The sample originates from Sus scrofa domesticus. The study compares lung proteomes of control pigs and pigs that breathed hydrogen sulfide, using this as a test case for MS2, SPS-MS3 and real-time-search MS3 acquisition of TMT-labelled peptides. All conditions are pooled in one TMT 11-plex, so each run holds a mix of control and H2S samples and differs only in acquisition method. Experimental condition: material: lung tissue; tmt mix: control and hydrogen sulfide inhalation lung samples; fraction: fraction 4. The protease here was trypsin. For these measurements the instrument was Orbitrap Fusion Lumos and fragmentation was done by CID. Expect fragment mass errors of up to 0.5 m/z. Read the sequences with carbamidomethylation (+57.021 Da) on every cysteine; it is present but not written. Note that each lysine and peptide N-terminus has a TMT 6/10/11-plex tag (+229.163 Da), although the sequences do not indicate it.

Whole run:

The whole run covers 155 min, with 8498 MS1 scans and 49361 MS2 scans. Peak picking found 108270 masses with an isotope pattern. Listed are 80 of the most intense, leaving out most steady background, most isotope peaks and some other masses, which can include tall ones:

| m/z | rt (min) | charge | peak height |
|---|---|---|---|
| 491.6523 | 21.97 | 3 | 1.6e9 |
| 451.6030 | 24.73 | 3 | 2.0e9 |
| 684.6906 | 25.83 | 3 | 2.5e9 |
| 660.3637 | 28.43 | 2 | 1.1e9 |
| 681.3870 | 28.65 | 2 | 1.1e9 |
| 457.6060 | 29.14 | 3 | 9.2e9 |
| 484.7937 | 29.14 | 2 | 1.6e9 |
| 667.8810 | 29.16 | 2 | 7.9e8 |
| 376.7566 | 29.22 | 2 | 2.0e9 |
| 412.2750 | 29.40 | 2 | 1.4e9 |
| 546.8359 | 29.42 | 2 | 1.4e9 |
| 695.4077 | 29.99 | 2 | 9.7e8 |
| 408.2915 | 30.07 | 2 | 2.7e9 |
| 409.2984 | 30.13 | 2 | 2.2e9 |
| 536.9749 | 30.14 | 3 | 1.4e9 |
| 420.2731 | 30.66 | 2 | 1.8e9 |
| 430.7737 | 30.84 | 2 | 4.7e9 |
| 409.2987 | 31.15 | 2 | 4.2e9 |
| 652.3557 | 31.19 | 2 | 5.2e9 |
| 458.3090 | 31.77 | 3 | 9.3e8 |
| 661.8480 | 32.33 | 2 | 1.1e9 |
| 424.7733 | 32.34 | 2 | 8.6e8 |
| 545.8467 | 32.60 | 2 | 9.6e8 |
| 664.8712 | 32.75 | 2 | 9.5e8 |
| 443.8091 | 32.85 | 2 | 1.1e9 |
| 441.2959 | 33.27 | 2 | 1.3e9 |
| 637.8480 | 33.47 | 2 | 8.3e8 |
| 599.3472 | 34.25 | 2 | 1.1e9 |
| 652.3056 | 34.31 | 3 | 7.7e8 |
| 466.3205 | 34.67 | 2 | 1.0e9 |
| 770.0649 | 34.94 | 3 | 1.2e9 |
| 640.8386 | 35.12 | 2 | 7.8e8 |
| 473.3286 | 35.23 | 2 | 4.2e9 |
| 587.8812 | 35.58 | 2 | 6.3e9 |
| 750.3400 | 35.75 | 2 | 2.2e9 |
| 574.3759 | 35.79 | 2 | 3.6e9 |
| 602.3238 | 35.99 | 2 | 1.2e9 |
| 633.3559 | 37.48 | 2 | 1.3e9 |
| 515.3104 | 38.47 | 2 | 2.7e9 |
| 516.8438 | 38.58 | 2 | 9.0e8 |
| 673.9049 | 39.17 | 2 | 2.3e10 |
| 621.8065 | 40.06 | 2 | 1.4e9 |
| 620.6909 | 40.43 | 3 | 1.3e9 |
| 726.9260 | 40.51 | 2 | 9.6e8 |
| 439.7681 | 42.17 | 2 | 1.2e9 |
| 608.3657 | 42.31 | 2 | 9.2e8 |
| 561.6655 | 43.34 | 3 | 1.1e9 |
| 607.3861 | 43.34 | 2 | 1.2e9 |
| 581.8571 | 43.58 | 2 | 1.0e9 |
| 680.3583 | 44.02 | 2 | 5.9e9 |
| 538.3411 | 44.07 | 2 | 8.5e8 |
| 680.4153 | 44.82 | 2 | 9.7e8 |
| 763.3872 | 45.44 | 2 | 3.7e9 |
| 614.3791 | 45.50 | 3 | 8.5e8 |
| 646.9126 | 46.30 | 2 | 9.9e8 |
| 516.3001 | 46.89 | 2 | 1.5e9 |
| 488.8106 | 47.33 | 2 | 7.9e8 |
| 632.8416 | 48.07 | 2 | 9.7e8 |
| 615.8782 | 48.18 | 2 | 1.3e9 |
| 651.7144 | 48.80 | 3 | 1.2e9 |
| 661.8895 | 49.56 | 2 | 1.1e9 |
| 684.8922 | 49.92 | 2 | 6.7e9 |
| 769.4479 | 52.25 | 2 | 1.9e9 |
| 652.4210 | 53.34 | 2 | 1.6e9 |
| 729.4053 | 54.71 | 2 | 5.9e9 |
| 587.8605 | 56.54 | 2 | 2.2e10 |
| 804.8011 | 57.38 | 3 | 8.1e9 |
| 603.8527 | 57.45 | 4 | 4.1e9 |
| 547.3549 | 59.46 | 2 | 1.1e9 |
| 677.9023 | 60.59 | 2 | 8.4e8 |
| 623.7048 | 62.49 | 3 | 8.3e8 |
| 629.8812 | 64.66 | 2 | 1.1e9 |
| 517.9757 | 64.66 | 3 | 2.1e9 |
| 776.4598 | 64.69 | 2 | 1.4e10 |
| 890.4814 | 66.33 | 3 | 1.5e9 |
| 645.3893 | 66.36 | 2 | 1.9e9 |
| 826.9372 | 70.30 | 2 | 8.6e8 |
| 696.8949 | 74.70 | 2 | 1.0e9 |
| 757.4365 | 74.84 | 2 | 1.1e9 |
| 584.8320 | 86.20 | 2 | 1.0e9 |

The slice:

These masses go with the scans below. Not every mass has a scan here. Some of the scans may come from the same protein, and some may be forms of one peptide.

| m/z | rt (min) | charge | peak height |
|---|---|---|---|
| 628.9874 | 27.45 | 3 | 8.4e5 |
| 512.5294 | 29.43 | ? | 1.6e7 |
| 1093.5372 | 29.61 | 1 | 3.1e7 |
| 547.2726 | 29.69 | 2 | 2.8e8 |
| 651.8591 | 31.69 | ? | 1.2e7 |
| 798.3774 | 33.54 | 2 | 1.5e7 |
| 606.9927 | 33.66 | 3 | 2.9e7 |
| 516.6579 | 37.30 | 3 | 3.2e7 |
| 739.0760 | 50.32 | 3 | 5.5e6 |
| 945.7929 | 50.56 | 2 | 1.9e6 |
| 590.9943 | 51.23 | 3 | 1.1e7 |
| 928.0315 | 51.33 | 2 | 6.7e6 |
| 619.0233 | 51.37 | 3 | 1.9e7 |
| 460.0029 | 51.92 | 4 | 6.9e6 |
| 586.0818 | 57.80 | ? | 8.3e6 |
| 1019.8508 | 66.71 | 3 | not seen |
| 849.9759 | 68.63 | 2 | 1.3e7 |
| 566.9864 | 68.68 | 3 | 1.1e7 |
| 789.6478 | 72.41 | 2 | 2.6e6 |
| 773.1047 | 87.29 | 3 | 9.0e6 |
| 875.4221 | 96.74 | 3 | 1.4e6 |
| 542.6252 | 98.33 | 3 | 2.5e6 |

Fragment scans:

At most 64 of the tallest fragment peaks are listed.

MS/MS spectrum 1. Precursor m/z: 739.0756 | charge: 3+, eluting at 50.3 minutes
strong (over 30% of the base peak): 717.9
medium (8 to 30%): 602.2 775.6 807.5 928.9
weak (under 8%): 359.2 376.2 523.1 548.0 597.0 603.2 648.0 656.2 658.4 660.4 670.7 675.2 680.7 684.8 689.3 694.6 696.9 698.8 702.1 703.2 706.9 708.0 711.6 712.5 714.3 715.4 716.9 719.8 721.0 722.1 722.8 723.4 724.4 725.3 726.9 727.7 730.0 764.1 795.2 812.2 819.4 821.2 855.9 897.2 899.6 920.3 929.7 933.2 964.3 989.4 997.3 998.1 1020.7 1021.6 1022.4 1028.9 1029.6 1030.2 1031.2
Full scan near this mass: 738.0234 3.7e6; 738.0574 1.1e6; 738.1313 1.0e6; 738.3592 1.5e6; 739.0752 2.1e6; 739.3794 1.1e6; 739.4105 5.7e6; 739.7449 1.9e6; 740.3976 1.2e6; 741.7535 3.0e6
What it could be: {"EQDSPLM[+15.9949]KPGALDAIR": "high"}
From: Reticulon (RTN1, A0A4X1WD33)
Annotation:
y13^2: 807.5
y15^2 or b13^2: 928.9
b3: 602.2
b4: 689.3
y6: 658.4
b3+i: 603.2

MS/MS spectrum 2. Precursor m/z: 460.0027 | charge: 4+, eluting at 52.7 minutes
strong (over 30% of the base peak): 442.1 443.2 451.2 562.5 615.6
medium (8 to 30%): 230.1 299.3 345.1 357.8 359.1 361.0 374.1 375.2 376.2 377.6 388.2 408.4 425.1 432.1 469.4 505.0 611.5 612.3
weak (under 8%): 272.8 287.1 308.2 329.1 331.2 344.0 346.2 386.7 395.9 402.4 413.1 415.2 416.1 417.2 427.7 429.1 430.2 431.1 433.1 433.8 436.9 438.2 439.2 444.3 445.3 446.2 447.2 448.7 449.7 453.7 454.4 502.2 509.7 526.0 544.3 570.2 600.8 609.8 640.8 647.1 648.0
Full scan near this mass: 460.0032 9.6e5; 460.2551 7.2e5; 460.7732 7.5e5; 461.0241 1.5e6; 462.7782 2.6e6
What it could be: {"GGLSAVDAFEIHVHR": "high"}
From: Dystroglycan 1 (DAG1, Q29243)
Annotation:
y9^2: 562.5
b8^2: 451.2
b5: 615.6
b8-H2O^2: 442.1
y11^3: 432.1
y10^3: 408.4
y10^2: 612.3
y8^2: 505.0
y7^2: 469.4
b4: 544.3
b1: 287.1

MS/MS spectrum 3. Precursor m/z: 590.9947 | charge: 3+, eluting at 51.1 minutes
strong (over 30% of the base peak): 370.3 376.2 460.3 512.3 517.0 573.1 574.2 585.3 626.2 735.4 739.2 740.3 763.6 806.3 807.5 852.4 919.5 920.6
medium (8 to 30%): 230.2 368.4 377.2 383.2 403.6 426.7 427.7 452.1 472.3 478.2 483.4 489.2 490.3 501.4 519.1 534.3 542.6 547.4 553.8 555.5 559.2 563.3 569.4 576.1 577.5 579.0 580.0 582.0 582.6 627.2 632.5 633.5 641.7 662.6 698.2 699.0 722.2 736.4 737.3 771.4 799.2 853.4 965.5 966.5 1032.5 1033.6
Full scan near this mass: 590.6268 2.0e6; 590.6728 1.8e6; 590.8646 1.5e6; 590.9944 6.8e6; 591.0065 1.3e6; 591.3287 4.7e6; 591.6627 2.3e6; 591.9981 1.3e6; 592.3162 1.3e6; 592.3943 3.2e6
What it could be: {"IYNDALIINEHAR": "high"}
From: Antiviral innate immune response receptor RIG-I (RIG-I, A0A2S1PVW4)
Annotation:
y6: 739.2
b6: 919.5
y5: 626.2
b6+i: 920.6
b4: 735.4
b5: 806.3
y6+i: 740.3
b6^2: 460.3
y7: 852.4
p-H2O^3: 585.3
b8^2: 573.1
b11^2: 763.6
y4: 512.3
y6^2: 370.3
b7^2: 517.0
y7^2: 426.7
b12^2: 799.2
b4+i: 736.4
y5+i: 627.2
y7+i: 853.4
y9^2: 519.1
b7: 1032.5
y8^2: 483.4
b7+i: 1033.6
y3: 383.2
y8: 965.5
a2: 478.2

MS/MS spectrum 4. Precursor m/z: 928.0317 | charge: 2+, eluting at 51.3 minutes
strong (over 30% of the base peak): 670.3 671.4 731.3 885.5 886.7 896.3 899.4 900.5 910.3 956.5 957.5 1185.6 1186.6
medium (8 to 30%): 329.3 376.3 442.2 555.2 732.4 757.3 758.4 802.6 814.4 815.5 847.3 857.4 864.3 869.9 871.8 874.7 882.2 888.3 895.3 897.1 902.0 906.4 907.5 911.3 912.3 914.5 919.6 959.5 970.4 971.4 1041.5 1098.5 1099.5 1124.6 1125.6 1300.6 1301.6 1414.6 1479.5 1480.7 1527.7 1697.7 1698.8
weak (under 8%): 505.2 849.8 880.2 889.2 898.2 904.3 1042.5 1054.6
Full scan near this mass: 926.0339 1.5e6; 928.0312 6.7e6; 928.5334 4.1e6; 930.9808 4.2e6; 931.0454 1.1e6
What it could be: {"VILDSGAAPAPEEK": "high"}
From: Eukaryotic translation initiation factor 5B (EIF5B, A0A8D0LDB2)
Annotation:
y6: 899.4
b8: 956.5
b4: 670.3
b7: 885.5
y4: 731.3
y10: 1185.6
y7: 970.4
b6: 814.4
b10: 1124.6
b2: 442.2
b1: 329.3
y1: 376.3
y9: 1098.5
y11: 1300.6
a7: 857.4
y8: 1041.5
y5: 802.6
b3: 555.2
b5: 757.3
y2: 505.2

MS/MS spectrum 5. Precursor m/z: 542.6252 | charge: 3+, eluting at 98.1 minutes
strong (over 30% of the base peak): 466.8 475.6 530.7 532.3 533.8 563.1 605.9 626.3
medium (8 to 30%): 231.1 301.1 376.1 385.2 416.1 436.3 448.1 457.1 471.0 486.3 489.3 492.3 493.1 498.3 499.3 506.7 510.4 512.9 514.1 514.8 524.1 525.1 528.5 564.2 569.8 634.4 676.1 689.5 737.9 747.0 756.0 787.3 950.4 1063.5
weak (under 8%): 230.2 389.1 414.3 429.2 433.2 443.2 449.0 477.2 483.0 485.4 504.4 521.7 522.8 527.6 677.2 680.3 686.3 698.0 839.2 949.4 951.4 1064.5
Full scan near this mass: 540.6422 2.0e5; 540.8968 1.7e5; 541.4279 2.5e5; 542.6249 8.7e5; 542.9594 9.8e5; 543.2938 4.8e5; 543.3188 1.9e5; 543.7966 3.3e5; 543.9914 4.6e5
What it could be: {"LELTTYLFGQDP": "fairly high"}
From: Sigma non-opioid intracellular receptor 1 (SIGMAR1, A0A287BCF9)
Annotation:
b7^2: 532.3
b8^2: 605.9
y5: 563.1
b6^2: 475.6
b6-H2O^2: 466.8
b11^2: 756.0
y4: 416.1
b6: 950.4
b11-H2O^2: 747.0
b7: 1063.5
b9^2: 634.4
y5+i: 564.2
b5: 787.3
b10-H2O^2: 689.5
b4: 686.3
y7: 839.2
b6+i: 951.4
b7+i: 1064.5

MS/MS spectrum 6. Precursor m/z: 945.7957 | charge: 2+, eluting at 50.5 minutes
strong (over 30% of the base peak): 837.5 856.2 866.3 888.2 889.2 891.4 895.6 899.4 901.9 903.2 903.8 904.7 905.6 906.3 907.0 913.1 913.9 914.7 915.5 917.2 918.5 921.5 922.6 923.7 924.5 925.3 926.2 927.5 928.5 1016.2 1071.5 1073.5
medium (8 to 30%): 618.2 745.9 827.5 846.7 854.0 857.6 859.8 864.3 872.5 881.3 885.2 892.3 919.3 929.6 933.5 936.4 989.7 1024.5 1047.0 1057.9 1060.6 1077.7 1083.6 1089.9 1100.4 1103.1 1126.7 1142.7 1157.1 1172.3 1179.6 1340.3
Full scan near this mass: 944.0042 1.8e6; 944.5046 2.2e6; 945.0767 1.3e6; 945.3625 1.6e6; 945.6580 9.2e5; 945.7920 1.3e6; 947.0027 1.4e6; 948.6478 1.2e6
What it could be: not identified

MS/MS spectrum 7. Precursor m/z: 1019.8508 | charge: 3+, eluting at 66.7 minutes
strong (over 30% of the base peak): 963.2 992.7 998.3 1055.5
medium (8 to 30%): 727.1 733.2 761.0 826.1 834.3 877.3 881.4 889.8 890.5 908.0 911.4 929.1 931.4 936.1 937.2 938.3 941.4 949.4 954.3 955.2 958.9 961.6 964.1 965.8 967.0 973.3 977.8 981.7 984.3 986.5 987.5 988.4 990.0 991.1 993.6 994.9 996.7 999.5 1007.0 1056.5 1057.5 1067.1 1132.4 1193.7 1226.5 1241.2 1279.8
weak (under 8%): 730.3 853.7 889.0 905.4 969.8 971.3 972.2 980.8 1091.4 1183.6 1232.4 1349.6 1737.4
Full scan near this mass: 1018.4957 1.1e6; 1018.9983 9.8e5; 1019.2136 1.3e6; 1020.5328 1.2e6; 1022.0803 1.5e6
What it could be: {"SWVQFNSNSQLM[+15.9949]YGLPDSSHVGK picked at isotope +2": "low"}
From: Dystroglycan 1 (DAG1, Q29243), if the peptide is right
Annotation:
y8: 1055.5
y8+i: 1056.5
b11^2: 761.0
y16^2: 990.0
y18^3: 727.1
b12^2: 834.3
b5: 877.3
b9: 1279.8
y14^2: 889.0
b4: 730.3

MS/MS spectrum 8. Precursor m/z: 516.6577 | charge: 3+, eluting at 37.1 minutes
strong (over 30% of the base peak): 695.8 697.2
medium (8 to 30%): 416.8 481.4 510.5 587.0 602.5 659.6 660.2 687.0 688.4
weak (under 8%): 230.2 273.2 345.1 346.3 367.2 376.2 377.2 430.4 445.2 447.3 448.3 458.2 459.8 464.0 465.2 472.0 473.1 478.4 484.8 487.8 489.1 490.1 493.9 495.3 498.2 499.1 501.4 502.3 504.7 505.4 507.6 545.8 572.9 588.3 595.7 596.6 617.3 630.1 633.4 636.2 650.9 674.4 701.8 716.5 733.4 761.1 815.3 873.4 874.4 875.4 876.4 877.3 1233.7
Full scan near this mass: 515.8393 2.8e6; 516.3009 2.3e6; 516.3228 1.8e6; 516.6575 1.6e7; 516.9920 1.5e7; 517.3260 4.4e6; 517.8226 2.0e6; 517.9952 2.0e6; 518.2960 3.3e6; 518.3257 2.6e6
What it could be: {"DLEEVKK": "high"}
From: Apolipoprotein A-I (APOA1, P18648)
Annotation:
y6^2: 602.5
y3^2: 416.8
b6^2: 587.0
y4^2: 481.4
a4: 688.4
p-H2O^3: 510.5
b1: 345.1
y1: 376.2
y5^2: 545.8
b2: 458.2
y1+i: 377.2

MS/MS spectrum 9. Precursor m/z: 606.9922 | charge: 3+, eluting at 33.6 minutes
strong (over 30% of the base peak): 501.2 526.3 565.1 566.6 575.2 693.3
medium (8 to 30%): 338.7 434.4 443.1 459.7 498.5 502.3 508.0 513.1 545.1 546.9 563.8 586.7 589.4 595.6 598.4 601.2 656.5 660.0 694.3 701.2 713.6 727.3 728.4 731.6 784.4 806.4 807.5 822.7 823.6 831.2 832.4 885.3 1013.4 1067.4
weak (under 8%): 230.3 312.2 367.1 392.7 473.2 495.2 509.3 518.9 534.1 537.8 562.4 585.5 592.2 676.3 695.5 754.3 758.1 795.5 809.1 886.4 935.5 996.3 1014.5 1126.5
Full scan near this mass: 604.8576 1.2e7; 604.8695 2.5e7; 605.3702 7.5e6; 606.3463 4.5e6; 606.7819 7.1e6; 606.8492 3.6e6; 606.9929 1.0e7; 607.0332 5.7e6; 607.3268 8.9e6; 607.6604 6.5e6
What it could be: {"DGVPEGTQLQGPVHR": "high"}
From: Y-box binding protein 3 (YBX3, A0A4X1V4G3)
Annotation:
y5: 565.1
b3: 501.2
y6: 693.3
b9^2: 563.8
y10^2: 546.9
b7-H2O^2 or y12-H2O^3: 434.4
b5: 727.3
b11^2: 656.5
y7: 806.4
b7^2: 443.1
p-H2O^3: 601.2
y6+i: 694.3
b8: 1013.4
b4: 598.4
b3+i: 502.3
b6: 784.4
y7+i: 807.5
y12^2: 660.0
b7: 885.3
b5+i: 728.4
y2: 312.2
b8+i: 1014.5
y9-H2O^2: 509.3
y10-H2O^2: 537.8
b13^2: 754.3
b9: 1126.5
y6-NH3: 676.3
b7+i: 886.4

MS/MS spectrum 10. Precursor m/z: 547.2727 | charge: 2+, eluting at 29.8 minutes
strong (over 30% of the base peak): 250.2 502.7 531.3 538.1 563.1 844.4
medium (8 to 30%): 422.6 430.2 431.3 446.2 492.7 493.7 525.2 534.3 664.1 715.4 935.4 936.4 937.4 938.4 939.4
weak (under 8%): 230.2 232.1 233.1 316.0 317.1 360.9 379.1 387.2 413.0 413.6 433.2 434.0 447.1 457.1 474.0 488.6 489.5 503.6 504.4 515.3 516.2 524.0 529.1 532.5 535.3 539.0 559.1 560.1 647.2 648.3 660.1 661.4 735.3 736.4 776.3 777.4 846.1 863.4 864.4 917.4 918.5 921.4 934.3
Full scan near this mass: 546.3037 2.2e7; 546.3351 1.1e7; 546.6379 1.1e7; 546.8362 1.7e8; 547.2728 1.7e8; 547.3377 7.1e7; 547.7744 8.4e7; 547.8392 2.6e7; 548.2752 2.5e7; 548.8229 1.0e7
What it could be: {"TVTPSECA": "fairly high"}
From: Ig lambda chain C region (P01846)
Annotation:
b6: 844.4
b3: 531.3
y5: 563.1
y2: 250.2
p-H2O^2: 538.1
y6: 664.1
b5: 715.4
b2: 430.2
y3: 379.1
y2-H2O: 232.1

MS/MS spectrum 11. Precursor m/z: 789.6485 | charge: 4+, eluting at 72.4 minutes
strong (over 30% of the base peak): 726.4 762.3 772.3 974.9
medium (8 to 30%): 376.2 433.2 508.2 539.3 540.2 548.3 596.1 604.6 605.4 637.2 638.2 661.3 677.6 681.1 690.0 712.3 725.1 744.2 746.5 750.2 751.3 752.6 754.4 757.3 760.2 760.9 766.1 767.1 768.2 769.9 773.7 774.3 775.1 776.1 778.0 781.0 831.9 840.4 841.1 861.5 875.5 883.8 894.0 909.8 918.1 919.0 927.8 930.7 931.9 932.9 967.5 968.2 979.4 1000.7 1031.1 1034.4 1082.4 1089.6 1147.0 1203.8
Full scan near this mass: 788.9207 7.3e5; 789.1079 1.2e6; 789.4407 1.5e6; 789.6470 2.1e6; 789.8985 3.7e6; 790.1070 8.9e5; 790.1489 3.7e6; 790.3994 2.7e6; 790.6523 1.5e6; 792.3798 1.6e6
What it could be: {"HPN[+0.9840]GTQETILLNHTFNETQIEWFR": "fairly high"}
From: Aconitate hydratase, mitochondrial (ACO2, P16276)
Annotation:
b17^3: 726.4
y15^2: 974.9
y14^2: 918.1
y4: 637.2
b12^2: 775.1
b8^2: 548.3
y16^2: 1031.1
y13^2 or y6-NH3: 861.5
y3: 508.2
b6^2: 433.2
y4+i: 638.2
b14^2: 894.0
b15^2: 967.5
y7: 979.4
b19^2: 1203.8

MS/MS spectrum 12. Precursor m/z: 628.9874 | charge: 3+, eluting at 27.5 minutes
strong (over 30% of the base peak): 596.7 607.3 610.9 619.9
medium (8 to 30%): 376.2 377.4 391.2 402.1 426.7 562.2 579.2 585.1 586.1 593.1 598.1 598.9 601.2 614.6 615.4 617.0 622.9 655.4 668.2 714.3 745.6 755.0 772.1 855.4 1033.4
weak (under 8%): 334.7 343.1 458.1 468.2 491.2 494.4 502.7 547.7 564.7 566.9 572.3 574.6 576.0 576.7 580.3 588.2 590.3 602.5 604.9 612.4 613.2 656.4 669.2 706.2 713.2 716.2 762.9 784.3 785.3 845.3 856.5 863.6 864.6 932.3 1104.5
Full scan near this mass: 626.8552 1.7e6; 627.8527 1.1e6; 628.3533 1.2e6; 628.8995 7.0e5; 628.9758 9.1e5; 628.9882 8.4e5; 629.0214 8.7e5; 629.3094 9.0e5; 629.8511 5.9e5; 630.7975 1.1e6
What it could be: {"EN[+0.9840]GHIATSESPEEVR": "fairly high", "ENGHIATSESPEEVR picked at isotope +1": "very low"}
The 1 Da shift has two readings: isotope or deamidation.
From: Reticulon (RTN1, A0A4X1WD33)
Annotation under the best match:
b10-H2O^2: 619.9
b6^2: 426.7
b4 or b11-H2O^2: 668.2
y9: 1033.4
b5^2: 391.2
y14-H2O^2: 755.0
y6: 716.2
y10: 1104.5
y8: 932.3
y7: 845.3

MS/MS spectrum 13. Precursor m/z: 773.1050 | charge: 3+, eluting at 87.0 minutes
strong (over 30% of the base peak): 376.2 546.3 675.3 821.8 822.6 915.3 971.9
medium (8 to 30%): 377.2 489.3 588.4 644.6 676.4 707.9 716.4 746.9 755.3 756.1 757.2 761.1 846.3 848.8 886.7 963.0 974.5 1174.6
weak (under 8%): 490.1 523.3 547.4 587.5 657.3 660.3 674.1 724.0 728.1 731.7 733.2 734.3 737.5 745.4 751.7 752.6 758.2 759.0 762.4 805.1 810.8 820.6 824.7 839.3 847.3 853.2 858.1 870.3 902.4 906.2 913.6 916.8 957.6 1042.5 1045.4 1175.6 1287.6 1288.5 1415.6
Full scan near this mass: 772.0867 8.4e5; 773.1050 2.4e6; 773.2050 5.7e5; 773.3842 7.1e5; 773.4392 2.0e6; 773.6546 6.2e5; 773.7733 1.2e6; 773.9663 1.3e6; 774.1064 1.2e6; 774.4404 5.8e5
What it could be: {"DTSSLLQAELQQVEGLK": "high"}
From: RUN and FYVE domain-containing protein 1 (RUFY1, A0A8D0PS39)
Annotation:
b16^2: 971.9
b15^2: 915.3
y1: 376.2
b13^2: 821.8
y3: 546.3
y4: 675.3
b14^2: 886.7
b10^2: 644.6
y4+i: 676.4
b7: 974.5
b6: 846.3
y2: 489.3
y1+i: 377.2
b16-H2O^2 or b16-NH3^2: 963.0
b9: 1174.6
b8^2: 523.3
y3+i: 547.4
y6: 902.4
b10: 1287.6
b9+i: 1175.6
b8: 1045.4
b5: 733.2
b10+i: 1288.5
b6+i: 847.3
b11: 1415.6
y4-H2O: 657.3

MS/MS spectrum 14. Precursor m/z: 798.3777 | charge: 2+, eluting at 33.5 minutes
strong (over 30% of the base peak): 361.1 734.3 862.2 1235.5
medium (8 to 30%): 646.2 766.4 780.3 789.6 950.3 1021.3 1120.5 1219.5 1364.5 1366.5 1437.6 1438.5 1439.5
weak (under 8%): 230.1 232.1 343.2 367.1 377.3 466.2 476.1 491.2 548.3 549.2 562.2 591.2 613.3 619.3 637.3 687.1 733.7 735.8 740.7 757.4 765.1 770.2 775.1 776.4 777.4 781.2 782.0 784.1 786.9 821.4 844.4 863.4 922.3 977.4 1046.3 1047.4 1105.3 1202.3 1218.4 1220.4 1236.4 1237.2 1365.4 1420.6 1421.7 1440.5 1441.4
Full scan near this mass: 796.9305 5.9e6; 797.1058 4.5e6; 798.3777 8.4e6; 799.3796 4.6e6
What it could be: {"FNQDSEAVDEGR": "high"}
From: Arginyltransferase 1 (ATE1, A0A4X1SIX0)
Annotation:
b9: 1235.5
b4: 734.3
y8: 862.2
y3: 361.1
p-H2O^2: 789.6
b6: 950.3
b10: 1364.5
y11: 1219.5
b7: 1021.3
b8: 1120.5
y6: 646.2
b11: 1421.7
y8+i: 863.4
b9+i: 1236.4
y9: 977.4
y2: 232.1
b3: 619.3
b2: 491.2
b9-NH3: 1218.4
b5: 821.4
y4: 476.1
y11-NH3: 1202.3
y10: 1105.3
y7-H2O: 757.4
y11+i: 1220.4
a3: 591.2
b10+i: 1365.4
y8-H2O: 844.4
a6: 922.3

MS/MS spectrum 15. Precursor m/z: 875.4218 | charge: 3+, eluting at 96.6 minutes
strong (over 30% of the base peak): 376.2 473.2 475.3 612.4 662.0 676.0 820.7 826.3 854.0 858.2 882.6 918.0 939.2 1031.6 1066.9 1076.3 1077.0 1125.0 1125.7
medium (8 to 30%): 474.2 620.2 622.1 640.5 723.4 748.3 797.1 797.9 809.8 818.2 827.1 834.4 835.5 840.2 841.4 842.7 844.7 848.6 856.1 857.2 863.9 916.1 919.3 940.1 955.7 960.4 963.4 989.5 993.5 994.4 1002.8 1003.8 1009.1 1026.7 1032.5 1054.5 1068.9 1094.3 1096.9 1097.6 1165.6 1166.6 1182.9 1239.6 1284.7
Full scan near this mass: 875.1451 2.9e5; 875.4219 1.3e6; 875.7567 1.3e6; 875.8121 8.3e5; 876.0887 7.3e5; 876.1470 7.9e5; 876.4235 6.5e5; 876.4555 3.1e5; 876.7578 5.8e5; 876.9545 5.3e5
What it could be: {"LSFDAAEMAGGAQDLGLQGMGNLE": "fairly high"}
From: Antiviral innate immune response receptor RIG-I (RIG-I, A0A2S1PVW4)
Annotation:
b15^2: 854.0
y10 or b19^2: 1031.6
b12^2: 676.0
b21^2: 1125.7
b17^2: 939.2
b16^2: 882.6
y6: 620.2
b18^2: 1002.8
b9: 1165.6
b7: 963.4
b6: 834.4
y7: 748.3
b9+i: 1166.6
b22^2: 1182.9
b23^2: 1239.6
b20^2: 1096.9

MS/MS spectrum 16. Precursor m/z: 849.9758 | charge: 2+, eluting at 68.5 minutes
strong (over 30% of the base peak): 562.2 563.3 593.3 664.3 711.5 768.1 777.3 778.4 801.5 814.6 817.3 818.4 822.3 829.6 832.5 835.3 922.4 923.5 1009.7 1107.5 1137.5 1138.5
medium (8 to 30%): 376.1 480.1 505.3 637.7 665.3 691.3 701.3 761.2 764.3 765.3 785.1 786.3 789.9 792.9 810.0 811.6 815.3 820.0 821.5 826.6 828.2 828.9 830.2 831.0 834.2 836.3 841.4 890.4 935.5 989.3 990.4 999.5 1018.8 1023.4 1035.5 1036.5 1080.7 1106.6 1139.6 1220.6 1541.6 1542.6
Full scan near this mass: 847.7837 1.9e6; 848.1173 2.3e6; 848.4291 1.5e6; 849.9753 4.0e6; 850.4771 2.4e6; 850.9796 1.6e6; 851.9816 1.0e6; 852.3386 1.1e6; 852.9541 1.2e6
What it could be: {"SYLALSASDWK": "high"}
From: Ig lambda chain C region (P01846)
Annotation:
y2: 562.2
b5: 777.3
b9: 1137.5
y5: 835.3
b4: 664.3
y6: 922.4
b3: 593.3
y8: 1106.6
y1: 376.1
y5+i: 836.3
b2: 480.1
y4: 764.3
b7: 935.5
y7: 1035.5

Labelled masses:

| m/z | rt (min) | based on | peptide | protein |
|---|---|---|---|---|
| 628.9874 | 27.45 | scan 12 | EN[+0.9840]GHIATSESPEEVR | RTN1 |
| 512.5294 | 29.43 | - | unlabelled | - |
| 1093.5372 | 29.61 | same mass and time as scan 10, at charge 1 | TVTPSECA | Ig lambda chain C region (P01846) |
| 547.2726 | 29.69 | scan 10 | TVTPSECA | Ig lambda chain C region (P01846) |
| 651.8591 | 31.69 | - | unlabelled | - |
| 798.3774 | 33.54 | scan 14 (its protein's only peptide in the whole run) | FNQDSEAVDEGR | ATE1 (rests on one peptide) |
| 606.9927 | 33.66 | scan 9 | DGVPEGTQLQGPVHR | YBX3 |
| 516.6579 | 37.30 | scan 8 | DLEEVKK | APOA1 |
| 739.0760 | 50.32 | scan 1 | EQDSPLM[+15.9949]KPGALDAIR | RTN1 |
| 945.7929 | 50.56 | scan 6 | unlabelled | - |
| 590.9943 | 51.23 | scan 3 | IYNDALIINEHAR | RIG-I |
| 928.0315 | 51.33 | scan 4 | VILDSGAAPAPEEK | EIF5B |
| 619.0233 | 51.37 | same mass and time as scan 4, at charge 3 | VILDSGAAPAPEEK | EIF5B |
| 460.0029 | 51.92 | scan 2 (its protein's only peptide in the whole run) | GGLSAVDAFEIHVHR | DAG1 (rests on one peptide) |
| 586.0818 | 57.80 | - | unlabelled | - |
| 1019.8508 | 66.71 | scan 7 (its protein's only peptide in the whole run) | SWVQFNSNSQLM[+15.9949]YGLPDSSHVGK picked at isotope +2 (uncertain) | DAG1, if the peptide is right (rests on one peptide) |
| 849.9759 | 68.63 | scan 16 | SYLALSASDWK | Ig lambda chain C region (P01846) |
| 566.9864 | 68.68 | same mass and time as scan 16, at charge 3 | SYLALSASDWK | Ig lambda chain C region (P01846) |
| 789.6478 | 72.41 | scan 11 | HPN[+0.9840]GTQETILLNHTFNETQIEWFR | ACO2 |
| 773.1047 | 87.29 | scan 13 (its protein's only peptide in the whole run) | DTSSLLQAELQQVEGLK | RUFY1 (rests on one peptide) |
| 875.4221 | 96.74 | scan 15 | LSFDAAEMAGGAQDLGLQGMGNLE | RIG-I |
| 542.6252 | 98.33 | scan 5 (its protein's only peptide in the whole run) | LELTTYLFGQDP | SIGMAR1 (rests on one peptide) |

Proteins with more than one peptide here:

- Scans 1 and 12: 2 peptides of Reticulon (RTN1, A0A4X1WD33). These scans cover residues 130-144 and 484-499 of its 770 residues.
- Scans 3 and 15: 2 peptides of Antiviral innate immune response receptor RIG-I (RIG-I, A0A2S1PVW4). These scans cover residues 551-563 and 920-943 of its 947 residues.
- Scans 10 and 16: 2 peptides of Ig lambda chain C region (P01846). These scans cover residues 69-79 and 98-105 of its 105 residues.